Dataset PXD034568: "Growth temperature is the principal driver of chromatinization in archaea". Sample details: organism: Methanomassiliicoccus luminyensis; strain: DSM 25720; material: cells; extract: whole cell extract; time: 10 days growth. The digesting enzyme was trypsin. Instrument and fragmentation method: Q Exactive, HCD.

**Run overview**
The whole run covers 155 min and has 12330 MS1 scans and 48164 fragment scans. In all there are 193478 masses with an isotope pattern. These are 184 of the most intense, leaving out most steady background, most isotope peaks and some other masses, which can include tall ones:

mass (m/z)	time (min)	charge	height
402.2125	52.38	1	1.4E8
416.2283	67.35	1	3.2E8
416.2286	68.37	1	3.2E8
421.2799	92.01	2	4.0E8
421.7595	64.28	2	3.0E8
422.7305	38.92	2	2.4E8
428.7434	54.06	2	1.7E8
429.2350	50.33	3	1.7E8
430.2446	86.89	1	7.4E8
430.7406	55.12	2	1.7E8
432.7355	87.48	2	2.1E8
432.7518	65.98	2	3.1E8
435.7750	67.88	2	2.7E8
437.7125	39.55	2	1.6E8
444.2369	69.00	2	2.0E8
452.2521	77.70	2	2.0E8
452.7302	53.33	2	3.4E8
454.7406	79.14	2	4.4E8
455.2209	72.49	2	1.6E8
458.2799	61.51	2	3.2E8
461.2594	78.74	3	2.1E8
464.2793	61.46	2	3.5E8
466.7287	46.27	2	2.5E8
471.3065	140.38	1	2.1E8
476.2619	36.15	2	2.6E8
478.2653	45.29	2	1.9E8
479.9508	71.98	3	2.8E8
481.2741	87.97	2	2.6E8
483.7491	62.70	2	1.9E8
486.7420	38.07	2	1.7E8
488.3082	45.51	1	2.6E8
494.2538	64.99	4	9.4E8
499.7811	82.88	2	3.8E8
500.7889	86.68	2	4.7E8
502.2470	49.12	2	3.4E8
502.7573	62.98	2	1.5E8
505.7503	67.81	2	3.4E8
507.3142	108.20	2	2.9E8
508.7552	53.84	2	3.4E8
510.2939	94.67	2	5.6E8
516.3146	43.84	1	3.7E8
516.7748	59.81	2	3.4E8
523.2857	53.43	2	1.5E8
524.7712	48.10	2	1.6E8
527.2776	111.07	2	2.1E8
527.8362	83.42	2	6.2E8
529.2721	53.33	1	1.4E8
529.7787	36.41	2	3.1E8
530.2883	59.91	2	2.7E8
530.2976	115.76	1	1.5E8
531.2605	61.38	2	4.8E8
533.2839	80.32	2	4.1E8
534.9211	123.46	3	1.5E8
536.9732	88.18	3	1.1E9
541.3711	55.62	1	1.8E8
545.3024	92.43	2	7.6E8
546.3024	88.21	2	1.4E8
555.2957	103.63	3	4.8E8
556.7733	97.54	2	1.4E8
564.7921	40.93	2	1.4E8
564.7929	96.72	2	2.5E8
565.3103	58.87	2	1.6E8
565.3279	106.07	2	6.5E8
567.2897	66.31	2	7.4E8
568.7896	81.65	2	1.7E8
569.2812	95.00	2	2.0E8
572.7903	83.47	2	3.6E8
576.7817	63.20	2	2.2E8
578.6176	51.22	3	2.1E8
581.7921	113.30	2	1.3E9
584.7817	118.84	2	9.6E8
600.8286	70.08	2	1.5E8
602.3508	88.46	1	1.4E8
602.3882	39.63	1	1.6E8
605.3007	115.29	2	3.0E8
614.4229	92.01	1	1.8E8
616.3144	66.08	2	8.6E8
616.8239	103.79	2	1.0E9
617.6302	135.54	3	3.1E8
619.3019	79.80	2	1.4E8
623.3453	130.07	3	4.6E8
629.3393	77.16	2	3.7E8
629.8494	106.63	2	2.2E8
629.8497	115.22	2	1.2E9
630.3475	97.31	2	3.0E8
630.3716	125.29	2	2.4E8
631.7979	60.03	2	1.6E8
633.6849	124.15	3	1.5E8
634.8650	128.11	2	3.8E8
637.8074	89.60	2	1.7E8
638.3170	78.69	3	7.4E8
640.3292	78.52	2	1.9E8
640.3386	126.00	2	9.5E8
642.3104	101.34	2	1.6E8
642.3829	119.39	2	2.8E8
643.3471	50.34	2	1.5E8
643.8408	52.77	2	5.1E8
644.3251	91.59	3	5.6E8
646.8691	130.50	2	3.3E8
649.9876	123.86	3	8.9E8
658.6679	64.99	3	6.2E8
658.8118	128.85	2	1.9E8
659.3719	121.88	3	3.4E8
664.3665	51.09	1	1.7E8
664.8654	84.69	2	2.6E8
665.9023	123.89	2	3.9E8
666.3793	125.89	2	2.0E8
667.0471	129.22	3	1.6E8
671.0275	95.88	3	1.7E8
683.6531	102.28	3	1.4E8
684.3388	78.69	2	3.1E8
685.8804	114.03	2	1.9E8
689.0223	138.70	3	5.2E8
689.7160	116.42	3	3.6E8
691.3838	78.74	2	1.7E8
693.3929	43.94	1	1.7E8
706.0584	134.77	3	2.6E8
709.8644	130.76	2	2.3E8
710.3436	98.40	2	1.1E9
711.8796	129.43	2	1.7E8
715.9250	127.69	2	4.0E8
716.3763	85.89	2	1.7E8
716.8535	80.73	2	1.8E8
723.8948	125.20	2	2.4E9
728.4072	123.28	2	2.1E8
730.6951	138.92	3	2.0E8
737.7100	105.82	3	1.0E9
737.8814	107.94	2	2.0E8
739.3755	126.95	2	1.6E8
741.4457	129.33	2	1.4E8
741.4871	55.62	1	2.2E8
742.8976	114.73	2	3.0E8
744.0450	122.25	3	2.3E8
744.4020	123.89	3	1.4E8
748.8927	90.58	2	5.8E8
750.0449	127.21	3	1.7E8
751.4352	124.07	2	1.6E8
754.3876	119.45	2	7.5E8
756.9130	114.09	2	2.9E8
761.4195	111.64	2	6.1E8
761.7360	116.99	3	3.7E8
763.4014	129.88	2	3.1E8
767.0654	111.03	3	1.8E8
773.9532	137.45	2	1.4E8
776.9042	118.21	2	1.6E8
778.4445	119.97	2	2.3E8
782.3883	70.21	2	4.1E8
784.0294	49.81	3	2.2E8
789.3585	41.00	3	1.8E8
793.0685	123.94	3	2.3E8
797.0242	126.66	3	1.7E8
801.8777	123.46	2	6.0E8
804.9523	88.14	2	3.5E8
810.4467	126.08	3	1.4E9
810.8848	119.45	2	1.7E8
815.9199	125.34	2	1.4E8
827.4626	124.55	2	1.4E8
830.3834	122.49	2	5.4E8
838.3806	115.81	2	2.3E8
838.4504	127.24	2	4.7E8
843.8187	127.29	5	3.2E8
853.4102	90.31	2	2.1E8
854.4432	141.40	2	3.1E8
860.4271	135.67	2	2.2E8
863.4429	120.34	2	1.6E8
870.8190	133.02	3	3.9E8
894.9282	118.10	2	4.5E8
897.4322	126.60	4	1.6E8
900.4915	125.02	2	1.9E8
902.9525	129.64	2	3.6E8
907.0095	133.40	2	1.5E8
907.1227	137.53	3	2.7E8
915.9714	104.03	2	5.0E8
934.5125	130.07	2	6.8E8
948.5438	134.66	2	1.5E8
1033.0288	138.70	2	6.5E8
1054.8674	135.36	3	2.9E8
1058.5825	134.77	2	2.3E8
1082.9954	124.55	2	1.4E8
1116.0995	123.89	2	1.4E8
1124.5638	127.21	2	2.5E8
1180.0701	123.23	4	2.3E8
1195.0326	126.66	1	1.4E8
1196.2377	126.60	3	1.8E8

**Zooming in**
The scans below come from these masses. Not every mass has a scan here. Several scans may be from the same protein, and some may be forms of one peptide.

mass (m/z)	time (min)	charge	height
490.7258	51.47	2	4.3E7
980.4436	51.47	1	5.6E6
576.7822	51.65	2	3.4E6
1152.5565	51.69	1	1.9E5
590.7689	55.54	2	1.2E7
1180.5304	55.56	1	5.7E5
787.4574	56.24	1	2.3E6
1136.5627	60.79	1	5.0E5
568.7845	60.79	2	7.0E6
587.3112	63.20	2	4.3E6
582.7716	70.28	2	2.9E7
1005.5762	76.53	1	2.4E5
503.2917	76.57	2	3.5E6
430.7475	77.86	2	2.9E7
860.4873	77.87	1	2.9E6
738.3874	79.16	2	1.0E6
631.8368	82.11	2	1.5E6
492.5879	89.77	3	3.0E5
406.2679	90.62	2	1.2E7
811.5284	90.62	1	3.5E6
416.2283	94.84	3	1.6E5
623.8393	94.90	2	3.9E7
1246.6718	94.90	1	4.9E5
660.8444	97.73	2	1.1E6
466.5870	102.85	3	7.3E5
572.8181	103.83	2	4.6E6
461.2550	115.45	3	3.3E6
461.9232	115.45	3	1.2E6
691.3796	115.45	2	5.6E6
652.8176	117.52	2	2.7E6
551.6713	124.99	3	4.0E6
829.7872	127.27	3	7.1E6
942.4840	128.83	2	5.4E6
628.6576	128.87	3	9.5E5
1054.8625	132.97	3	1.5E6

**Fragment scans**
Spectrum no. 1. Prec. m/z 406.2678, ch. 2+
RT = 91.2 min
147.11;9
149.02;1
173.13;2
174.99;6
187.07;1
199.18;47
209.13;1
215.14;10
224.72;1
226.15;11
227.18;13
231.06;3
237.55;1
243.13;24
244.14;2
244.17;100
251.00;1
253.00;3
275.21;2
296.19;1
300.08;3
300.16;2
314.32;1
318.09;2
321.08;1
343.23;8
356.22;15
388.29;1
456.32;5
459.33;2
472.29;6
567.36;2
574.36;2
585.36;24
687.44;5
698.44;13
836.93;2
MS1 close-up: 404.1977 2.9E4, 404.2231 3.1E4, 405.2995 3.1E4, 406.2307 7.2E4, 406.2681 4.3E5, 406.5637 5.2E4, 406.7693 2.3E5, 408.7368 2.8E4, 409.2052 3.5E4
Candidate sequences:
  LLELVPK - 0.99
Source protein: Cell division protein FtsZ (ftsZ, R9T949, Methanomassiliicoccus intestinalis)
Annotation:
- y2, 244.17
- a2, 199.18
- y5, 585.36
- internal LE, 243.13
- b3, 356.22
- y6, 698.44
- b2, 227.18
- y2-18, 226.15
- internal LE-28, 215.14
- y1, 147.11
- y3, 343.23
- y4, 456.32
- y5-18, 567.36

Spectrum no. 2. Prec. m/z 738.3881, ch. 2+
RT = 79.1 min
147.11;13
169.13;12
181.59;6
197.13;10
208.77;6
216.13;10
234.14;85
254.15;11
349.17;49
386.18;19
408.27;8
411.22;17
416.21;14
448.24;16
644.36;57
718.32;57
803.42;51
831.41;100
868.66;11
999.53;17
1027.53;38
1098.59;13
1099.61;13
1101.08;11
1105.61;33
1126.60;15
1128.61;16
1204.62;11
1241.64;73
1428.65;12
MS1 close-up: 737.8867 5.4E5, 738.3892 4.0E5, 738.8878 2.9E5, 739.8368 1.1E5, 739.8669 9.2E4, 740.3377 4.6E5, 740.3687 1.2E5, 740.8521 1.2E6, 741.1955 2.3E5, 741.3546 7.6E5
Candidate sequences:
  RNDFGQLPVVDSK selected as M+1 - 0.99
Source protein: Putative transcriptional regulator, contains C-terminal CBS domains (MMINT_10470, R9T5X6, Methanomassiliicoccus intestinalis)
Annotation:
- b7, 831.41
- y2, 234.14
- b11, 1241.64
- b6, 718.32
- y6, 644.36
- a7, 803.42
- y3, 349.17
- b9, 1027.53
- b3, 386.18
- a9, 999.53
- internal PVVD, 411.22
- y4, 448.24
- b10, 1126.60
- b7^2+, 416.21
- y1, 147.11
- a10, 1098.59
- internal PV-28, 169.13
- y11, 1204.62
- internal PV, 197.13
- y2-18, 216.13

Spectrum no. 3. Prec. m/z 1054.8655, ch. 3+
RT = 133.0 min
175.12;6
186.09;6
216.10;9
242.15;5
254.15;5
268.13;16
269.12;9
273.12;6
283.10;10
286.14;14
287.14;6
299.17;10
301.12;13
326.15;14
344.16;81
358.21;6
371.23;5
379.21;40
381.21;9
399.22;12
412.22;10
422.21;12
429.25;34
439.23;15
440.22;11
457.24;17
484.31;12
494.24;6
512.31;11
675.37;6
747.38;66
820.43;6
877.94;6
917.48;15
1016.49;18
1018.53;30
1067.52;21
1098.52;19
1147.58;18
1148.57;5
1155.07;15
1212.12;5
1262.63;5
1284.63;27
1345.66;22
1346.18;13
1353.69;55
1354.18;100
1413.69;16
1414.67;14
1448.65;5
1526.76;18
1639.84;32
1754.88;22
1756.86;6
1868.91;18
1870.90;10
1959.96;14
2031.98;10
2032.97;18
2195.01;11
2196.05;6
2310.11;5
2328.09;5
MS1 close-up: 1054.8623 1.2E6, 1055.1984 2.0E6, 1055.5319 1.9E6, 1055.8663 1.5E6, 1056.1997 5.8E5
Candidate sequences:
  GLDIEGVVM[+15.9949]VVNYDIPDSPETYVHRIGR selected as M+3 - 0.90
Source protein: Cold-shock DEAD-box protein A (MMINT_08320, R9T6J2, Methanomassiliicoccus intestinalis)
Annotation:
- y14, 1639.84
- y15, 1754.88
- y17^2+, 1016.49
- y13, 1526.76
- b18-64, 1868.91
- y17 iso1, 2032.97
- b3-18, 268.13
- b3, 286.14
- b4, 399.22
- y17, 2031.98
- b4-18, 381.21
- y15^2+, 877.94
- y1, 175.12
- b21-64, 2196.05
- y14^2+, 820.43
- a4, 371.23

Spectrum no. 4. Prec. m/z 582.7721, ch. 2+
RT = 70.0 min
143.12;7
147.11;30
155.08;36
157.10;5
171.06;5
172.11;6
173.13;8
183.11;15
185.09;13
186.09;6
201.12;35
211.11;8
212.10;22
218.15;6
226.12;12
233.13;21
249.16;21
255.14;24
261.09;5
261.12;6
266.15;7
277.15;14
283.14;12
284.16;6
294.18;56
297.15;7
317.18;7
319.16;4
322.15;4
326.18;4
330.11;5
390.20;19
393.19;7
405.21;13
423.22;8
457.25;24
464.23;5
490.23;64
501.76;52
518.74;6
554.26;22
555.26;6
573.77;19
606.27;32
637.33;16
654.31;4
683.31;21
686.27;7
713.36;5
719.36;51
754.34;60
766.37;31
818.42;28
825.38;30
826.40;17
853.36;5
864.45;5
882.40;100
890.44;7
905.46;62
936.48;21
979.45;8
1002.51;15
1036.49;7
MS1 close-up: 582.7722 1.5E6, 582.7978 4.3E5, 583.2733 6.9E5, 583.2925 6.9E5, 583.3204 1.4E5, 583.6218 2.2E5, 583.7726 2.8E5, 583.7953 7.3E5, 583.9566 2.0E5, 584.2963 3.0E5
Candidate sequences:
  GAGPGAAEMEFK - 0.99
Source protein: Fructose-1,6-bisphosphate aldolase/phosphatase (fbp, R9TA35, Methanomassiliicoccus intestinalis)
Annotation:
- y8, 882.40
- y9^2+, 490.23
- y6, 754.34
- y2, 294.18
- internal GP, 155.08
- y7, 825.38
- y1, 147.11
- a4, 255.14
- internal GPG, 212.10
- y4, 554.26
- y5, 683.31
- parent-18^2+, 573.77
- y2-17, 277.15
- y3-18, 405.21
- b4, 283.14
- internal AGP, 226.12
- y3, 423.22
- y9, 979.45
- b6-18, 393.19
- internal PGAA, 297.15
- y10, 1036.49
- y10^2+, 518.74
- b3, 186.09
- internal EM, 261.09
- b7-18, 464.23
- b5-18, 322.15

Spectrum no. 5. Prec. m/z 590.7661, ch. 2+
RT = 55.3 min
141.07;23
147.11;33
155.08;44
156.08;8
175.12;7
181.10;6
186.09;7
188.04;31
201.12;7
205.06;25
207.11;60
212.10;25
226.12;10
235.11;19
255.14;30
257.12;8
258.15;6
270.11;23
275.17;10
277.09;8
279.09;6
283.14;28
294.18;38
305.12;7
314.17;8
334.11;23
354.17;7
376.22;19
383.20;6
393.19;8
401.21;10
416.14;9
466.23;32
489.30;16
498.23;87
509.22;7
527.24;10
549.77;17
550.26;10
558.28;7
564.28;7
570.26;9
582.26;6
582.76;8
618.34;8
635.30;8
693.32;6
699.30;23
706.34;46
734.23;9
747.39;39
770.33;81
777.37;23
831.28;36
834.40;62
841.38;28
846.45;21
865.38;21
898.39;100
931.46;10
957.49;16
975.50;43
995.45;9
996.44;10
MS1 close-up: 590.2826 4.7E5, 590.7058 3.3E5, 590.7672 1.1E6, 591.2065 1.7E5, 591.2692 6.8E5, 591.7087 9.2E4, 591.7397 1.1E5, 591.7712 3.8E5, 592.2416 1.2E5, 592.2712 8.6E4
Relative to scan 4, the neutral mass is about 15.99 Da heavier. Shared peaks include that scan's b3, b4, y1 and y2. Moved by the same mass: scan 4's y4 to 570.26, y5 to 699.30, y6 to 770.33, y7 to 841.38, y8 to 898.39.
Candidate sequences:
  GAGPGAAEM[+15.9949]EFK - 0.99
Source protein: Fructose-1,6-bisphosphate aldolase/phosphatase (fbp, R9TA35, Methanomassiliicoccus intestinalis)
Annotation:
- y8, 898.39
- y9^2+, 498.23
- y6, 770.33
- y8-64, 834.40
- y6-64, 706.34
- y2, 294.18
- y1, 147.11
- y9-64^2+, 466.23
- a4, 255.14
- b4, 283.14
- y7, 841.38
- internal GPG, 212.10
- y7-64, 777.37
- y5, 699.30
- internal AGP, 226.12
- y9, 995.45
- y4, 570.26
- parent-17^2+ iso1, 582.76
- y5-64, 635.30
- b6-18, 393.19
- b3, 186.09
- parent-17^2+, 582.26

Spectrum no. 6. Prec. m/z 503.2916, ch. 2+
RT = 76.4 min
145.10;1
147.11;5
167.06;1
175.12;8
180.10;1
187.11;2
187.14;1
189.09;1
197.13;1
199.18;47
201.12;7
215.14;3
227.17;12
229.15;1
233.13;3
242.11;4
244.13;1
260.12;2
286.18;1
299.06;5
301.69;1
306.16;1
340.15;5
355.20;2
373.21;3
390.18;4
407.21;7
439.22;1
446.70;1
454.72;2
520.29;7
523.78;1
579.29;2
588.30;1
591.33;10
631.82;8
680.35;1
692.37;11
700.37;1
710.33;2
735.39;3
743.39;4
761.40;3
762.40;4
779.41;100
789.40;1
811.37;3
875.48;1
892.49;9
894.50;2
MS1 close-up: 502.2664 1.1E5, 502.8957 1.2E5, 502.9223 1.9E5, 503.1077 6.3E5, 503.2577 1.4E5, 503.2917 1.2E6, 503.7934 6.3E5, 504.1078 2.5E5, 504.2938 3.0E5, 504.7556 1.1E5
Candidate sequences:
  IISTAITMR - 0.99
Source protein: 4Fe-4S ferredoxin (A3207_03400, A0A8J8PBC4, Candidatus Methanomassiliicoccus)
Annotation:
- y7, 779.41
- a2, 199.18
- b2, 227.17
- y6, 692.37
- y5, 591.33
- y8, 892.49
- y1, 175.12
- y4, 520.29
- y3, 407.21
- internal IS, 201.12
- y3-17, 390.18
- internal STA-18, 242.11
- y7-18, 761.40
- internal ISTA, 373.21
- internal IT, 215.14
- internal STA, 260.12
- y2, 306.16
- internal TAI, 286.18
- internal IT-28, 187.14
- internal ST, 189.09
- internal IT-18, 197.13

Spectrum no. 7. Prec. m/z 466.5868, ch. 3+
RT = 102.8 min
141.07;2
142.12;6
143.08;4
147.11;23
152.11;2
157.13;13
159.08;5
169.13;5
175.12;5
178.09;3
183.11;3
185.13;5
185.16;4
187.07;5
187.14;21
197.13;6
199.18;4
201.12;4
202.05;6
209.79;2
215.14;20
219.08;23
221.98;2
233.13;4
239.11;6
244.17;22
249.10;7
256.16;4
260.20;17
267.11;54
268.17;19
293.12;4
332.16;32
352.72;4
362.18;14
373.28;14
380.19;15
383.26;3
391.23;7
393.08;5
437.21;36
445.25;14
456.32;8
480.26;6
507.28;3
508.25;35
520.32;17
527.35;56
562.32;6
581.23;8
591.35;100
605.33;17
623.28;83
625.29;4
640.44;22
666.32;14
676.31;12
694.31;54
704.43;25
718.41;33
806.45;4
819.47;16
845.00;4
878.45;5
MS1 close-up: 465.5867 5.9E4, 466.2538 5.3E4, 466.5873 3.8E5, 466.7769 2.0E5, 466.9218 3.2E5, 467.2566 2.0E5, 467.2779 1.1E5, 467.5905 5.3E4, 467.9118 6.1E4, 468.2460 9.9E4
Candidate sequences:
  HEIGADALAM[+15.9949]IIK - 0.99
Source protein: 4Fe-4S ferredoxin (A3207_03400, A0A8J8PBC4, Candidatus Methanomassiliicoccus)
Annotation:
- y5, 591.35
- b6, 623.28
- y5-64, 527.35
- b2, 267.11
- b7, 694.31
- b4, 437.21
- b5, 508.25
- internal LAM[+15.9949], 332.16
- y6, 704.43
- y1, 147.11
- internal AM[+15.9949], 219.08
- y6-64, 640.44
- y3^2+, 187.14
- y2, 260.20
- y4, 520.32
- b3, 380.19
- a7, 666.32
- parent-64^3+, 445.25
- y3, 373.28
- b3-18, 362.18
- internal AL-28, 157.13
- b7-18, 676.31
- y4-64, 456.32
- b2-18, 249.10
- a2, 239.11
- a5, 480.26
- internal AL, 185.13
- internal AD, 187.07
- internal AD-28, 159.08
- b9, 878.45
- internal ALA, 256.16
- y6^2+, 352.72

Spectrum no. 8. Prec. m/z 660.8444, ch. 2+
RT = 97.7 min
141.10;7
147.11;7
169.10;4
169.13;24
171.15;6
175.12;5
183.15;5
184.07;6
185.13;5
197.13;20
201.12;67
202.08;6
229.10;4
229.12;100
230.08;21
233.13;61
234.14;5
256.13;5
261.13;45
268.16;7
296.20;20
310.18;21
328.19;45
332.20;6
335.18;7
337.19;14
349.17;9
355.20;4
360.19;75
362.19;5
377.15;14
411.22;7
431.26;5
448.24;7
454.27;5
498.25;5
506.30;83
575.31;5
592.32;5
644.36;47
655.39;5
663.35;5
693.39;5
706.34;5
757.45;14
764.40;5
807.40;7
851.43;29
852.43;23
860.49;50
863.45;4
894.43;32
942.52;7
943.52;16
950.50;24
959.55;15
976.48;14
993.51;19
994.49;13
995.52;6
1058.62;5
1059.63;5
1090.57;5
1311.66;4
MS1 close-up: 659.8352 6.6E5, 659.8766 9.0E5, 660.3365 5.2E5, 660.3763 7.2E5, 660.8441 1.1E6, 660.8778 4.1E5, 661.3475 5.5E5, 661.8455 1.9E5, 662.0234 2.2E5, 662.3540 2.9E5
Candidate sequences:
  NDFGQLPVVDSK selected as M+2 - 0.85
Source protein: Putative transcriptional regulator, contains C-terminal CBS domains (MMINT_10470, R9T5X6, Methanomassiliicoccus intestinalis)
Annotation:
- y6, 644.36
- b2, 230.08
- y9 iso1, 943.52
- b3, 377.15
- y7, 757.45
- y3, 349.17
- y1, 147.11
- y4, 448.24
- y9, 942.52
- a2, 202.08
- y2, 234.14

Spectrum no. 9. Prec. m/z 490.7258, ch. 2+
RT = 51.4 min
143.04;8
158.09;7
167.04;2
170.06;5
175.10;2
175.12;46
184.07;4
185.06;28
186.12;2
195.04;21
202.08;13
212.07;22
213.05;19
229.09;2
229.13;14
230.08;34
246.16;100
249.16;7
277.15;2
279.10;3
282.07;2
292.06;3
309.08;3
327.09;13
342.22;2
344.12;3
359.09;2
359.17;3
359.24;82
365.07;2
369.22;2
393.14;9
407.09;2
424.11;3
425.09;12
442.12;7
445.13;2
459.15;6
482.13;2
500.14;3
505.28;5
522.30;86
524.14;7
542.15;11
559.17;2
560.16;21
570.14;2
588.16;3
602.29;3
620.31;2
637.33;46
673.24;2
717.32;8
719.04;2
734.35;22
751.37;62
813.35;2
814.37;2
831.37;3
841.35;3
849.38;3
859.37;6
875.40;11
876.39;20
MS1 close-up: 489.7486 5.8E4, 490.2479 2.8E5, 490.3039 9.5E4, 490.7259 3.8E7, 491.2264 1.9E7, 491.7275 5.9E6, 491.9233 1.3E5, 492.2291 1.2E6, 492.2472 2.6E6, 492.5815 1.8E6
Candidate sequences:
  DNNDYIAR - 0.99
Source protein: Uncharacterized protein (MMINT_16390, R9T7L3, Methanomassiliicoccus intestinalis)
Annotation:
- y2, 246.16
- y4, 522.30
- y3, 359.24
- y6, 751.37
- y1, 175.12
- y5, 637.33
- b2, 230.08
- y6-17, 734.35
- b2-18, 212.07
- b2-17, 213.05
- y2-17, 229.13
- a2, 202.08
- b3-17, 327.09
- internal NDY, 393.14
- y1-17, 158.09
- internal YI-28, 249.16
- b4-17, 442.12
- b4, 459.15
- y4-17, 505.28
- internal DY, 279.10
- b3, 344.12
- y3-17, 342.22
- y5-17, 620.31
- internal YI, 277.15
- internal NN, 229.09

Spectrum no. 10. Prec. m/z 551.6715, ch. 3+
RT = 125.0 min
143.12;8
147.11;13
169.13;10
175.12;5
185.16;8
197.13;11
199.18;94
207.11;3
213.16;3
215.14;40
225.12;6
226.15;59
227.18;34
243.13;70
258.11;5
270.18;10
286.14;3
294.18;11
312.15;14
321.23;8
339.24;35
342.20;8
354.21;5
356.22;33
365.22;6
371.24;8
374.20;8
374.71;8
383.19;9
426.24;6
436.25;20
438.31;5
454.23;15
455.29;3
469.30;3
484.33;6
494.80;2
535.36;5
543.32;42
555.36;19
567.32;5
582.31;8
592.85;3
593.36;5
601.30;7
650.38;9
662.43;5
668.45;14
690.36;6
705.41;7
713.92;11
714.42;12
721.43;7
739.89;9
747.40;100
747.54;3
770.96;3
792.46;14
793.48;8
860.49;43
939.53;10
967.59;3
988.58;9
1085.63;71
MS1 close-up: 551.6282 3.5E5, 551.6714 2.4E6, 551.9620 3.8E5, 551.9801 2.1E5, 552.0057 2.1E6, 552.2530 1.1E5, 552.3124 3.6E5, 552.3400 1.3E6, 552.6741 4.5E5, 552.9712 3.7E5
Compared with scan 1, this peptide measures about 841.47 Da heavier. The peaks in common include that scan's b2, b3 and y1. Shifted by that mass: that scan's y2 to 1085.63 (y10 here).
Candidate sequences:
  LLELVPKLPVDAAFK - 0.99
Source protein: Cell division protein FtsZ (ftsZ, R9T949, Methanomassiliicoccus intestinalis)
Annotation:
- y7, 747.40
- a2, 199.18
- y10, 1085.63
- internal LE, 243.13
- internal PK, 226.15
- y8, 860.49
- y10^2+, 543.32
- internal LE-28, 215.14
- internal PKL, 339.24
- b2, 227.18
- b3, 356.22
- y4, 436.25
- internal PVDAA, 454.23
- internal PVD, 312.15
- y1, 147.11
- y13^2+ iso1, 714.42
- y2, 294.18
- y13^2+, 713.92
- internal VP, 197.13
- internal VP-28, 169.13
- y9, 988.58
- internal PVDA, 383.19
- y7^2+, 374.20
- internal ELV, 342.20
- internal LV-28, 185.16
- internal PVDAAF, 601.30
- internal LE-18, 225.12
- y3, 365.22
- internal LVPK, 438.31
- internal DAA, 258.11
- internal PKLPV, 535.36
- internal LV, 213.16
- y11^2+, 592.85
- internal LELV, 455.29
- b4, 469.30
- internal VDA, 286.14
- y9^2+, 494.80

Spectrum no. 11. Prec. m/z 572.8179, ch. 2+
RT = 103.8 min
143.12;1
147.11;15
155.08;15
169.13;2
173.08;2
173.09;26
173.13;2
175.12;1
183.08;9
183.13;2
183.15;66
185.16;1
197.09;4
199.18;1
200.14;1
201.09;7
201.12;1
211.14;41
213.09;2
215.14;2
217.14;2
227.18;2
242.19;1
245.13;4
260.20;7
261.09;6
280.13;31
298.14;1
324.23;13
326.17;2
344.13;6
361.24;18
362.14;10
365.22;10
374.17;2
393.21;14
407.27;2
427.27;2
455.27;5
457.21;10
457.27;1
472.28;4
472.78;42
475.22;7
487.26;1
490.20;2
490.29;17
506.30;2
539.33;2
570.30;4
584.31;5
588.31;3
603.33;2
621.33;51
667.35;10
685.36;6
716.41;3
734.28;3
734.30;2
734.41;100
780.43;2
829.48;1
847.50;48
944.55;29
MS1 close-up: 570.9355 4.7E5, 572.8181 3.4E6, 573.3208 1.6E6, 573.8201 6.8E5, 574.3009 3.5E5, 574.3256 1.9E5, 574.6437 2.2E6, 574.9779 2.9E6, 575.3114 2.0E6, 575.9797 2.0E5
Candidate sequences:
  EAPLLMETIK - 0.99
Source protein: phosphoribosylglycinamide formyltransferase 1 (MMINT_03630, R9T8R9, Methanomassiliicoccus intestinalis)
Annotation:
- y6, 734.41
- internal PL-28, 183.15
- y5, 621.33
- y7, 847.50
- y8^2+, 472.78
- internal PL, 211.14
- b3-18, 280.13
- y8, 944.55
- a2, 173.09
- y3, 361.24
- y4, 490.29
- y1, 147.11
- b4-18, 393.21
- internal PLL, 324.23
- internal MET, 362.14
- b2-18, 183.08
- internal LMET, 475.22
- b2, 201.09
- y2, 260.20
- internal PLLMET, 685.36
- internal ME, 261.09
- internal MET-18, 344.13
- internal PLLM, 455.27
- internal PLLME, 584.31
- y4-18, 472.28
- internal LM, 245.13
- internal LME, 374.17
- internal LM-28, 217.14
- internal TI, 215.14
- b5-18, 506.30
- internal LL, 227.18
- y7-18, 829.48
- internal LL-28, 199.18
- b3, 298.14
- y2-18, 242.19
- internal LLME, 487.26

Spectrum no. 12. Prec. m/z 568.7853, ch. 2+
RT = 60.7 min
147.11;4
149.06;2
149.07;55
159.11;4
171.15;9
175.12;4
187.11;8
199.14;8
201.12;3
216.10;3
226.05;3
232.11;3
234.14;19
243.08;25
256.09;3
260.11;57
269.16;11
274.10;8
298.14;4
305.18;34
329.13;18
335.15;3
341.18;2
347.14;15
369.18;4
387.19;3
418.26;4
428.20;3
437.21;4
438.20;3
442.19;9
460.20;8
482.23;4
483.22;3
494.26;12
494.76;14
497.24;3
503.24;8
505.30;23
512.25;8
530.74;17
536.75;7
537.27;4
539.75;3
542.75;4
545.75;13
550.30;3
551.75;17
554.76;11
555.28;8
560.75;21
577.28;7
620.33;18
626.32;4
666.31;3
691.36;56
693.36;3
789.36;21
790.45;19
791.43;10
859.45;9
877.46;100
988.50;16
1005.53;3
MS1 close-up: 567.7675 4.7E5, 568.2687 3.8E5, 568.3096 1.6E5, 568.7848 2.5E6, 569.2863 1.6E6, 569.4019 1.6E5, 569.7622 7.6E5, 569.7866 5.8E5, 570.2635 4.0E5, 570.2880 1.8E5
Candidate sequences:
  MQSVADSIASK - 0.99
Source protein: 4Fe-4S ferredoxin (A3207_03400, A0A8J8PBC4, Candidatus Methanomassiliicoccus)
Annotation:
- y9, 877.46
- b2, 260.11
- y7, 691.36
- y3, 305.18
- b2-17, 243.08
- y5, 505.30
- y2, 234.14
- b3-18, 329.13
- y6, 620.33
- y10-17, 988.50
- b3, 347.14
- y10-18^2+ iso1, 494.76
- y10-18^2+, 494.26
- y9-18, 859.45
- internal ADS, 274.10
- internal SV, 187.11
- internal SV-28, 159.11
- y4, 418.26
- y1, 147.11
- a2, 232.11
- internal SI, 201.12
- internal QS, 216.10
- internal ADS-18, 256.09
- internal ADSI, 387.19

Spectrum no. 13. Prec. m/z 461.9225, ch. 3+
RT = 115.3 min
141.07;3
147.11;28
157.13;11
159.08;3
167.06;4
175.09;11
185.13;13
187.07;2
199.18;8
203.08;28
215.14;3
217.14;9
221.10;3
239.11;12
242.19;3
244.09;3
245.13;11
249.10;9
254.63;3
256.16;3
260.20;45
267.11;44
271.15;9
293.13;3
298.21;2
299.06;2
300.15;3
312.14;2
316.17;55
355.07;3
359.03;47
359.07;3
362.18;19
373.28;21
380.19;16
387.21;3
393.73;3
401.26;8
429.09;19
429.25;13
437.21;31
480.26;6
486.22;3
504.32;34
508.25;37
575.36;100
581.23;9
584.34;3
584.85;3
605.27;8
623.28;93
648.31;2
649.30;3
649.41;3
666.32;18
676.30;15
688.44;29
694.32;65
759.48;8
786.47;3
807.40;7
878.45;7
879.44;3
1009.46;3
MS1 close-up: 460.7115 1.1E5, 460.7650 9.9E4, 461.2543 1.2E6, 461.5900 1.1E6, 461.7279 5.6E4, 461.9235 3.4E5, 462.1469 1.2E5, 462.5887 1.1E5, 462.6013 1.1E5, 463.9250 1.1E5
Candidate sequences:
  HEIGADALAMIIK selected as M+2 - 0.99
Source protein: 4Fe-4S ferredoxin (A3207_03400, A0A8J8PBC4, Candidatus Methanomassiliicoccus)
Annotation:
- y5, 575.36
- b6, 623.28
- b7, 694.32
- internal LAM, 316.17
- y2, 260.20
- b2, 267.11
- b5, 508.25
- y4, 504.32
- b4, 437.21
- y6, 688.44
- internal AM, 203.08
- y1, 147.11
- y3, 373.28
- b3-18, 362.18
- a7, 666.32
- b3, 380.19
- b7-18, 676.30
- internal LAMI, 429.25
- internal AL, 185.13
- a2, 239.11
- internal MI, 245.13
- internal AM-28, 175.09
- internal AL-28, 157.13
- internal MI-28, 217.14
- b2-18, 249.10
- y7, 759.48
- b6-18, 605.27
- b8, 807.40
- a5, 480.26
- b5^2+, 254.63
- internal AD-28, 159.08
- internal ALAM, 387.21
- internal EIG, 300.15
- internal GAD, 244.09
- internal ALA, 256.16
- y2-18, 242.19
- b6^2+, 312.14
- internal AD, 187.07

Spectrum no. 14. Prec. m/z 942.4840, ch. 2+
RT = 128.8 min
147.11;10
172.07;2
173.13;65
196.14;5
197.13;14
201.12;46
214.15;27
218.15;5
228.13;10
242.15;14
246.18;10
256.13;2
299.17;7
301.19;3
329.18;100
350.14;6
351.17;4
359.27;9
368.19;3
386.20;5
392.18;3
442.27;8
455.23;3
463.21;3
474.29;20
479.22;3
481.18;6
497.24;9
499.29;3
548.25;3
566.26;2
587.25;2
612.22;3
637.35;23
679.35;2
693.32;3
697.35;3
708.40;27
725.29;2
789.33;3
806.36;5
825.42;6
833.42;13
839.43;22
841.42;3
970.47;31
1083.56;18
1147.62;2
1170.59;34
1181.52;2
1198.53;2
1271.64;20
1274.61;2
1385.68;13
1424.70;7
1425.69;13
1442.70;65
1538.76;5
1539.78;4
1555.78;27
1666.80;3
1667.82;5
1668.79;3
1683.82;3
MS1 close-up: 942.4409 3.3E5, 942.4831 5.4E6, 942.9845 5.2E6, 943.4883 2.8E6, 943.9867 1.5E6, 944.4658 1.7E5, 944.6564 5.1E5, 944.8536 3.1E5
Candidate sequences:
  TVQIGNTSLMMAYDLVK - 0.99
Source protein: 4Fe-4S ferredoxin (A3207_03400, A0A8J8PBC4, Candidatus Methanomassiliicoccus)
Annotation:
- b3, 329.18
- a2, 173.13
- y13, 1442.70
- b2, 201.12
- y10, 1170.59
- y8, 970.47
- internal QI-28, 214.15
- y6, 708.40
- y14, 1555.78
- y5, 637.35
- y7, 839.43
- y11, 1271.64
- y4, 474.29
- y9, 1083.56
- internal QI, 242.15
- y12, 1385.68
- y13-17, 1425.69
- y15-18^2+, 833.42
- y1, 147.11
- y2, 246.18
- internal VQ, 228.13
- y3, 359.27
- b4, 442.27
- y13-18, 1424.70
- internal QIG, 299.17
- internal AYD, 350.14
- internal MAYD, 481.18
- internal IGNT, 386.20
- y14-17, 1538.76
- b5, 499.29
- b7-17, 697.35
- y15-17, 1666.80
- internal YDL, 392.18
- a3, 301.19
- internal GN, 172.07

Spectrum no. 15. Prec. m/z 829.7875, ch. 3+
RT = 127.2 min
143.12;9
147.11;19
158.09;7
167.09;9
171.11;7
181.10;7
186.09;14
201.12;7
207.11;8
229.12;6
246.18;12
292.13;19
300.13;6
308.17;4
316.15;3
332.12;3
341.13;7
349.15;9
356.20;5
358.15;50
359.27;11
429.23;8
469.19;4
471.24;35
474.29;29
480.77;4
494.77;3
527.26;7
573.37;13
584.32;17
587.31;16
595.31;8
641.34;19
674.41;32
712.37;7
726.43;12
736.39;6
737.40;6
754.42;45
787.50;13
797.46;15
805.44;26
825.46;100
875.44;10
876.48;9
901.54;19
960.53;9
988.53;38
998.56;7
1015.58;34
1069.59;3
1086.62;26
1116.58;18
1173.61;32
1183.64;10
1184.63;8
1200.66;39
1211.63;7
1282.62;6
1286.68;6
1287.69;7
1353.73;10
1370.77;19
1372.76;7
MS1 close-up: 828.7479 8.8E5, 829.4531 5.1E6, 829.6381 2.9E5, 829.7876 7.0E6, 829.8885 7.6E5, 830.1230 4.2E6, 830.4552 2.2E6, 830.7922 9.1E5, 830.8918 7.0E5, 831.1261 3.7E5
Candidate sequences: unknown

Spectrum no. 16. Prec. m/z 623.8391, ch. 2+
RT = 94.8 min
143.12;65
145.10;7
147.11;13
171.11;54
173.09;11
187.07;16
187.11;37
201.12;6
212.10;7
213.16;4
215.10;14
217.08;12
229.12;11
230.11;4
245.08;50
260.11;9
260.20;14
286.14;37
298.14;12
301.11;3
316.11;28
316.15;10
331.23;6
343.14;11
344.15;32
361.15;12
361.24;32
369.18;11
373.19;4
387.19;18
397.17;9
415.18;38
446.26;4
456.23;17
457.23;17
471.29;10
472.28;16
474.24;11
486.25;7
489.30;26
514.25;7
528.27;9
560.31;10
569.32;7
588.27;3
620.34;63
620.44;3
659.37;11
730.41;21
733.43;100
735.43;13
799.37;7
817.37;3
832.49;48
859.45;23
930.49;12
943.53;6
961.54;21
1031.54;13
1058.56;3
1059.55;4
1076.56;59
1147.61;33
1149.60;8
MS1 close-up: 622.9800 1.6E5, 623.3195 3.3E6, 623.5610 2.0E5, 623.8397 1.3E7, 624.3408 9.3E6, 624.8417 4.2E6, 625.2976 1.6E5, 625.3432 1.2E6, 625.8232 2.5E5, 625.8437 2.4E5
Candidate sequences:
  VADEVLMQTIK - 0.99
Source protein: Cell division protein FtsZ (ftsZ, R9T949, Methanomassiliicoccus intestinalis)
Annotation:
- y6, 733.43
- a2, 143.12
- y5, 620.34
- y9, 1076.56
- b2, 171.11
- internal DE, 245.08
- y7, 832.49
- b4, 415.18
- b3, 286.14
- y10, 1147.61
- y3, 361.24
- internal DEV, 344.15
- internal ADE, 316.11
- y4, 489.30
- y8, 961.54
- a4, 387.19
- internal DEVL, 457.23
- y4-17, 472.28
- internal AD, 187.07
- y2, 260.20
- y1, 147.11
- internal DE-28, 217.08
- internal MQT, 361.15
- internal MQT-18, 343.14
- internal LMQT, 474.24
- internal EV, 229.12
- y4-18, 471.29
- b4-18, 397.17
- internal MQ, 260.11
- a5, 486.25
- internal QT-18, 212.10
- b5, 514.25
- internal EV-28, 201.12
- y8-18, 943.53
- internal LMQ, 373.19
- internal VL, 213.16
- internal QT, 230.11
- y9-18, 1058.56

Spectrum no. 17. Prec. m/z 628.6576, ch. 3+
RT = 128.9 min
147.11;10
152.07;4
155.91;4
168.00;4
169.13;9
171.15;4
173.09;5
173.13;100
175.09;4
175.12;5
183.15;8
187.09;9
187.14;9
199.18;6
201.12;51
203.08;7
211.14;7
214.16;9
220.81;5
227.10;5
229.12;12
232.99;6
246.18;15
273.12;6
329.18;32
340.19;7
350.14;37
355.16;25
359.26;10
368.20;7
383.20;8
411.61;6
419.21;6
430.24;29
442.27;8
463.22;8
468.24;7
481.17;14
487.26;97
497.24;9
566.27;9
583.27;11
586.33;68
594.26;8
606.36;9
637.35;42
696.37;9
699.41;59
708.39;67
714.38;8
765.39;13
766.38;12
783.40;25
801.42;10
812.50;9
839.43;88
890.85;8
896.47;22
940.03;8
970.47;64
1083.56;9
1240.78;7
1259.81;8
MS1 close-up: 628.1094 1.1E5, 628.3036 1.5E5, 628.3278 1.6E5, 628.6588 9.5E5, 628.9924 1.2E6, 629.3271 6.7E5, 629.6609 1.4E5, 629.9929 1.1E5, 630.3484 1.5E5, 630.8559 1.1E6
Same neutral mass as scan 14, in a different charge state and at about the same time. Recurring here: that scan's y1, y2, y3, y5, y6, y7, y8 and y9.
Candidate sequences:
  TVQIGNTSLMMAYDLVK - 0.99
Source protein: 4Fe-4S ferredoxin (A3207_03400, A0A8J8PBC4, Candidatus Methanomassiliicoccus)
Annotation:
- a2, 173.13
- y7, 839.43
- y6, 708.39
- y8, 970.47
- b2, 201.12
- y5, 637.35
- internal AYD, 350.14
- b3, 329.18
- b8-18, 783.40
- b9-18, 896.47
- y2, 246.18
- internal MAYD, 481.17
- internal DL, 229.12
- y3, 359.26
- y1, 147.11
- b8, 801.42
- y9, 1083.56
- b7-18, 696.37
- b4, 442.27
- b7, 714.38
- internal AYDL, 463.22
- internal MA, 203.08
- internal MA-28, 175.09

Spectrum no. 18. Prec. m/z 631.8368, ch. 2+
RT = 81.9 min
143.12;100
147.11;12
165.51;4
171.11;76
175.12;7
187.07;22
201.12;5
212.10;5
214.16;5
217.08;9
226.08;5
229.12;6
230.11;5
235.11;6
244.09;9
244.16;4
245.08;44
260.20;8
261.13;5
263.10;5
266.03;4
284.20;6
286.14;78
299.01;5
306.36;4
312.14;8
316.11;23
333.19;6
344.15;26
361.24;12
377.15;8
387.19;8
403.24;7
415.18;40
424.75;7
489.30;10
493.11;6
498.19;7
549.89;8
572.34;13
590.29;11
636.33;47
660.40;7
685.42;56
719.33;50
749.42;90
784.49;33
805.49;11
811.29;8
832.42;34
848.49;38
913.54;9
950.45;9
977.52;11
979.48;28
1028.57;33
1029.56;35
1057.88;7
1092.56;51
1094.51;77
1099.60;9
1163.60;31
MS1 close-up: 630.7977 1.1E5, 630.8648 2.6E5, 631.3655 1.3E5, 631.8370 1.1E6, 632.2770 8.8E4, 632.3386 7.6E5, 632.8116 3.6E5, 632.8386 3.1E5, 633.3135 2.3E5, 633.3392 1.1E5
Relative to scan 16, this peptide measures about 16.00 Da heavier. The peaks in common include that scan's b2, b3, b4, y1, y2, y3 and y4. Moved by the same mass: scan 16's y5 to 636.33, y6 to 749.42, y7 to 848.49, y8 to 977.52, y9 to 1092.56.
Candidate sequences:
  VADEVLM[+15.9949]QTIK - 0.99
Source protein: Cell division protein FtsZ (ftsZ, R9T949, Methanomassiliicoccus intestinalis)
Annotation:
- a2, 143.12
- y6, 749.42
- b3, 286.14
- b2, 171.11
- y6-64, 685.42
- y9, 1092.56
- y5, 636.33
- internal DE, 245.08
- b4, 415.18
- y7, 848.49
- y7-64, 784.49
- y10, 1163.60
- internal DEV, 344.15
- internal ADE, 316.11
- internal AD, 187.07
- y5-64, 572.34
- y1, 147.11
- y3, 361.24
- y8, 977.52
- y4, 489.30
- internal DE-28, 217.08
- y10-64, 1099.60
- y8-64, 913.54
- y2, 260.20
- a4, 387.19
- y7^2+, 424.75
- internal EV, 229.12
- internal QT-18, 212.10
- internal QT, 230.11
- internal EV-28, 201.12
- internal LM[+15.9949], 261.13

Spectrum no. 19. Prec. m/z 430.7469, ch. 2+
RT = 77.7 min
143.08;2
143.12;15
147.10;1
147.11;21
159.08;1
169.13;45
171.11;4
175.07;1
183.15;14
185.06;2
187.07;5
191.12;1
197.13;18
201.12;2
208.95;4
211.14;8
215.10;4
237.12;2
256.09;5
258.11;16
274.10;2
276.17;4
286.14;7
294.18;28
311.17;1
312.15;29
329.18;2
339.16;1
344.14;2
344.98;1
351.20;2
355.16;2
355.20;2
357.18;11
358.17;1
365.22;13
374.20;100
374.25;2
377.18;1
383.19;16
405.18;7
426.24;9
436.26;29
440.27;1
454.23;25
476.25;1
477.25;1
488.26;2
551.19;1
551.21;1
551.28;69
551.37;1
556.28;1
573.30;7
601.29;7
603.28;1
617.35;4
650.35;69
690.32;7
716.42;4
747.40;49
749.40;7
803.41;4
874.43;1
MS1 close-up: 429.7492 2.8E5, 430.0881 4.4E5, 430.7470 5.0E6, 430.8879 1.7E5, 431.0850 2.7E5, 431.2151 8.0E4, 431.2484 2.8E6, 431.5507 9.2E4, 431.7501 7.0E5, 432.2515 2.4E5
Relative to scan 10, the neutral mass is about 792.51 Da lighter. The peaks in common include scan 10's y1, y2, y3, y4, y7 and y7^2+.
Candidate sequences:
  LPVDAAFK - 0.98
Source protein: Cell division protein FtsZ (ftsZ, R9T949, Methanomassiliicoccus intestinalis)
Annotation:
- y7^2+, 374.20
- y6, 650.35
- y5, 551.28
- y7, 747.40
- internal PV-28, 169.13
- internal PVD, 312.15
- y4, 436.26
- y2, 294.18
- internal PVDAA, 454.23
- y1, 147.11
- internal PV, 197.13
- internal DAA, 258.11
- internal PVDA, 383.19
- a2, 183.15
- y3, 365.22
- internal VDAA, 357.18
- b2, 211.14
- internal VDA, 286.14
- internal DAAF, 405.18
- internal PVDAAF, 601.29
- internal DA, 187.07
- internal VD, 215.10
- y2-18, 276.17
- internal AA, 143.08
- internal DA-28, 159.08

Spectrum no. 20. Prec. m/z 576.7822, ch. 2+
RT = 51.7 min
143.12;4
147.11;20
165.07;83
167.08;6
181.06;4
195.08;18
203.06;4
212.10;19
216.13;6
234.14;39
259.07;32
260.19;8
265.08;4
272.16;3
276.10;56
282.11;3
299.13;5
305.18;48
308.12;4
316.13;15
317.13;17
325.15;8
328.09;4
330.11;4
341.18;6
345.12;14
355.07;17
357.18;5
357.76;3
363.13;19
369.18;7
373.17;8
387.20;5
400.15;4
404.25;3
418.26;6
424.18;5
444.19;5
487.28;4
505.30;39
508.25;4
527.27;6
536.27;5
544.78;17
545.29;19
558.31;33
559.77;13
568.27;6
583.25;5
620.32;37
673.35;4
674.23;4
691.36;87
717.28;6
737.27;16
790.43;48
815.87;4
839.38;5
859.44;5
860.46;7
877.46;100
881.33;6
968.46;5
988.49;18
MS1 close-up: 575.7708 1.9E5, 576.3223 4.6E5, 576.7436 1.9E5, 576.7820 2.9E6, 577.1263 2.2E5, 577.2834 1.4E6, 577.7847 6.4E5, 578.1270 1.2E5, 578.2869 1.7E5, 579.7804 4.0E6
Relative to scan 12, this peptide measures about 15.99 Da heavier. Shared peaks include that scan's y1, y2, y3, y4, y5, y6, y7 and y9. Moved by the same mass: that scan's b2 to 276.10, b3 to 363.13.
Candidate sequences:
  M[+15.9949]QSVADSIASK - 0.99
Source protein: 4Fe-4S ferredoxin (A3207_03400, A0A8J8PBC4, Candidatus Methanomassiliicoccus)
Annotation:
- y9, 877.46
- y7, 691.36
- b2, 276.10
- y3, 305.18
- y8, 790.43
- y2, 234.14
- y5, 505.30
- y6, 620.32
- b2-17, 259.07
- y1, 147.11
- b3, 363.13
- parent-64^2+ iso1, 545.29
- b2-64, 212.10
- y10-17, 988.49
- parent-64^2+, 544.78
- b3-18, 345.12
- internal SVAD, 373.17
- y2-18, 216.13
- y4, 418.26
- b7-18, 717.28
- b4-18, 444.19
- y9-18, 859.44
- b3-64, 299.13
- y5-18, 487.28
- y7-18, 673.35
- internal DS, 203.06
- internal SIA, 272.16

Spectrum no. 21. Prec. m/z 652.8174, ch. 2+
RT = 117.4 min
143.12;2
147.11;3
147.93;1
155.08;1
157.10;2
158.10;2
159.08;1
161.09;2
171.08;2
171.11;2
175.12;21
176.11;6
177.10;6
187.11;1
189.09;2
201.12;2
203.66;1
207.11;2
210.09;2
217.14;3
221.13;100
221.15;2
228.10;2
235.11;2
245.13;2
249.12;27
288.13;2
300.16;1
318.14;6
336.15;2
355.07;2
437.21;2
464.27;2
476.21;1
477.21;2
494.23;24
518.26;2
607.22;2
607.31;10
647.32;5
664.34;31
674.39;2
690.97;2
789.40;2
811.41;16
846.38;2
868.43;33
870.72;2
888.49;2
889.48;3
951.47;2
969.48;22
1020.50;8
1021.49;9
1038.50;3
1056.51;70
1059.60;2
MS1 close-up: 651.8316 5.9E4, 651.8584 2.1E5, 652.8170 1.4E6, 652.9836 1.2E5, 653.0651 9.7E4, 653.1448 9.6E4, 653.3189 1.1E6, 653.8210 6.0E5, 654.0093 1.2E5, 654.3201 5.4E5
Candidate sequences:
  TFSTGFGIGFDR - 0.99
Source protein: Histidine--tRNA ligase (hisS, U5Q1Z9, Methanomassiliicoccus intestinalis)
Annotation:
- a2, 221.13
- y10, 1056.51
- b9, 868.43
- y6, 664.34
- b2, 249.12
- y9, 969.48
- y1, 175.12
- b8, 811.41
- b3-18, 318.14
- y6-17, 647.32
- y10-18, 1038.50
- internal GI-28, 143.12
- b3, 336.15
- internal FS-28, 207.11
- internal GI, 171.11
- internal ST-18, 171.08
- y4-17, 477.21
- y9-18, 951.47
- internal ST, 189.09
- internal FS, 235.11
- y3, 437.21
- y1-17, 158.10
- internal ST-28, 161.09
- b5-18, 476.21
- internal TG, 159.08

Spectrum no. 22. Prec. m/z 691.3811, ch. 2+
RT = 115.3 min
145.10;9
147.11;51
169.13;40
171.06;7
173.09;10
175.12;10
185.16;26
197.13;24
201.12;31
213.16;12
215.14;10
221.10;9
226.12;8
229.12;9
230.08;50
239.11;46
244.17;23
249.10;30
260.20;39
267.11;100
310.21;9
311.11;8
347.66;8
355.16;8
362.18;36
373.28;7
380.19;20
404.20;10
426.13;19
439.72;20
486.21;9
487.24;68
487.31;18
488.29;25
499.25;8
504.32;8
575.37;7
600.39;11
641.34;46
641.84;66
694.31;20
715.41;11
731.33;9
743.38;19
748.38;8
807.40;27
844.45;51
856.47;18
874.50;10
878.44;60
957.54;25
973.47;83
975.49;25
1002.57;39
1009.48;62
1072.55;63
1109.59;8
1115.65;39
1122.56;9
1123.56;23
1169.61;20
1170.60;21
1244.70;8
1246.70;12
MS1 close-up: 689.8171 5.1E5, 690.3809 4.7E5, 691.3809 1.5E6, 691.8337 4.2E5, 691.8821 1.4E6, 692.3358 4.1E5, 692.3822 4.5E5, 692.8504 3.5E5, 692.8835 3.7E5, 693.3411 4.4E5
Against scan 7, this peptide measures about 15.99 Da lighter. The peaks in common include scan 7's b2, b3, b7, b9, y1, y2 and y3. Moved by the same mass: that scan's y4 to 504.32, y5 to 575.37.
Candidate sequences:
  HEIGADALAMIIK - 0.99
Source protein: 4Fe-4S ferredoxin (A3207_03400, A0A8J8PBC4, Candidatus Methanomassiliicoccus)
Annotation:
- b2, 267.11
- b10, 1009.48
- b9, 878.44
- y1, 147.11
- a2, 239.11
- y11, 1115.65
- y2, 260.20
- y10, 1002.57
- b3-18, 362.18
- b2-18, 249.10
- b8, 807.40
- b3, 380.19
- b9^2+, 439.72
- b7, 694.31
- b8^2+, 404.20
- y8, 874.50
- b11, 1122.56
- y4, 504.32
- y12, 1244.70
- b7^2+, 347.66
- y3, 373.28
- y5, 575.37

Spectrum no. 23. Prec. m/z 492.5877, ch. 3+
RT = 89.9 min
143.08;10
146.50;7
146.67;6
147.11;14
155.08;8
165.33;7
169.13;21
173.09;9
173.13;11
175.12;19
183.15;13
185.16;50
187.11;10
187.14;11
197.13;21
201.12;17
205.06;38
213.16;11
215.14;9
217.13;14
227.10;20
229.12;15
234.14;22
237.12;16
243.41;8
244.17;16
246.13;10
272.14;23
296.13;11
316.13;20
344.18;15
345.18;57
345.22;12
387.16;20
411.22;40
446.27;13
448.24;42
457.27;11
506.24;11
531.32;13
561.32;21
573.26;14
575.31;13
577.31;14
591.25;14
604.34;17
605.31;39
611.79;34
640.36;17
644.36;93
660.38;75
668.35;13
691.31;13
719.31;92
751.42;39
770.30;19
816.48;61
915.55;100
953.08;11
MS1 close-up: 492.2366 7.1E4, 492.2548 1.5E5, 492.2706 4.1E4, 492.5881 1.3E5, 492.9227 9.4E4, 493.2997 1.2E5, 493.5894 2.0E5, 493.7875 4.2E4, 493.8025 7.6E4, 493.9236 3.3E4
Candidate sequences:
  RN[+0.9840]DFGQLPVVDSK - 0.98
Source protein: Putative transcriptional regulator, contains C-terminal CBS domains (MMINT_10470, R9T5X6, Methanomassiliicoccus intestinalis)
Annotation:
- y6, 644.36
- b6, 719.31
- y4, 448.24
- internal PVVD, 411.22
- b2, 272.14
- y2, 234.14
- b3, 387.16
- y1, 147.11
- b5, 591.25
- a6, 691.31
- b5^2+, 296.13

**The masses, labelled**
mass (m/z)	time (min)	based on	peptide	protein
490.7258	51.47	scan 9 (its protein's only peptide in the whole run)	DNNDYIAR	Uncharacterized protein (R9T7L3) (rests on one peptide)
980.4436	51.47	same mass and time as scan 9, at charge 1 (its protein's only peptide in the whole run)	DNNDYIAR	Uncharacterized protein (R9T7L3) (rests on one peptide)
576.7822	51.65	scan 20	M[+15.9949]QSVADSIASK	4Fe-4S ferredoxin (A0A8J8PBC4)
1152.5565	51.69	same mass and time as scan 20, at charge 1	M[+15.9949]QSVADSIASK	4Fe-4S ferredoxin (A0A8J8PBC4)
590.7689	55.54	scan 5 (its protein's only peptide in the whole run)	GAGPGAAEM[+15.9949]EFK	fbp (rests on one peptide)
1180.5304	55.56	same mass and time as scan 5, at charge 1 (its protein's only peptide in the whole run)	GAGPGAAEM[+15.9949]EFK	fbp (rests on one peptide)
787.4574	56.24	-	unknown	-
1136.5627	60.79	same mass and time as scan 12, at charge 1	MQSVADSIASK	4Fe-4S ferredoxin (A0A8J8PBC4)
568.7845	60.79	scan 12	MQSVADSIASK	4Fe-4S ferredoxin (A0A8J8PBC4)
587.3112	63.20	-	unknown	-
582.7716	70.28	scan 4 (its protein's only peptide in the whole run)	GAGPGAAEMEFK	fbp (rests on one peptide)
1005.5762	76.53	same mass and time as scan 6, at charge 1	IISTAITMR	4Fe-4S ferredoxin (A0A8J8PBC4)
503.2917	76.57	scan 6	IISTAITMR	4Fe-4S ferredoxin (A0A8J8PBC4)
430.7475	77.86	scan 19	LPVDAAFK	ftsZ
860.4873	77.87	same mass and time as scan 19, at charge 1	LPVDAAFK	ftsZ
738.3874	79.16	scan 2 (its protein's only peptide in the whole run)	RNDFGQLPVVDSK selected as M+1	Putative transcriptional regulator, contains C-terminal CBS domains (R9T5X6) (rests on one peptide)
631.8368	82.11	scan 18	VADEVLM[+15.9949]QTIK	ftsZ
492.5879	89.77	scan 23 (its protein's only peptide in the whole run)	RN[+0.9840]DFGQLPVVDSK	Putative transcriptional regulator, contains C-terminal CBS domains (R9T5X6) (rests on one peptide)
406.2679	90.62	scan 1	LLELVPK	ftsZ
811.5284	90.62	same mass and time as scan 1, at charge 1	LLELVPK	ftsZ
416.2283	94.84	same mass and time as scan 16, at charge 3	VADEVLMQTIK	ftsZ
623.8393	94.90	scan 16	VADEVLMQTIK	ftsZ
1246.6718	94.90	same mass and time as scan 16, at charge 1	VADEVLMQTIK	ftsZ
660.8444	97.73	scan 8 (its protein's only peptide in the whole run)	NDFGQLPVVDSK selected as M+2	Putative transcriptional regulator, contains C-terminal CBS domains (R9T5X6) (rests on one peptide)
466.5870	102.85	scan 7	HEIGADALAM[+15.9949]IIK	4Fe-4S ferredoxin (A0A8J8PBC4)
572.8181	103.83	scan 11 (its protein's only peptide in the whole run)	EAPLLMETIK	phosphoribosylglycinamide formyltransferase 1 (R9T8R9) (rests on one peptide)
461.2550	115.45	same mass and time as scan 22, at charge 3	HEIGADALAMIIK	4Fe-4S ferredoxin (A0A8J8PBC4)
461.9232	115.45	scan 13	HEIGADALAMIIK selected as M+2	4Fe-4S ferredoxin (A0A8J8PBC4)
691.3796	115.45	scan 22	HEIGADALAMIIK	4Fe-4S ferredoxin (A0A8J8PBC4)
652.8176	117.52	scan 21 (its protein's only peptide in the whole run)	TFSTGFGIGFDR	hisS (rests on one peptide)
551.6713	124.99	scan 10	LLELVPKLPVDAAFK	ftsZ
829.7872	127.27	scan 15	unknown	-
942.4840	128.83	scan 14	TVQIGNTSLMMAYDLVK	4Fe-4S ferredoxin (A0A8J8PBC4)
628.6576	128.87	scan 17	TVQIGNTSLMMAYDLVK	4Fe-4S ferredoxin (A0A8J8PBC4)
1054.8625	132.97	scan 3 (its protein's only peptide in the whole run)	GLDIEGVVM[+15.9949]VVNYDIPDSPETYVHRIGR selected as M+3	Cold-shock DEAD-box protein A (R9T6J2) (rests on one peptide)

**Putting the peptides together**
- Scans 1, 10, 16, 18 and 19: 4 peptides of Cell division protein FtsZ (ftsZ, R9T949, Methanomassiliicoccus intestinalis). These scans cover residues 207-232 of its 412 residues.
- Scans 2, 8 and 23: 2 peptides of Putative transcriptional regulator, contains C-terminal CBS domains (MMINT_10470, R9T5X6, Methanomassiliicoccus intestinalis). These scans cover residues 251-263 of its 281 residues.
- Scans 6, 7, 12, 13, 14, 17, 20 and 22: 4 peptides of 4Fe-4S ferredoxin (A3207_03400, A0A8J8PBC4, Candidatus Methanomassiliicoccus). These scans cover residues 27-35, 150-162, 366-382 and 390-400 of its 545 residues.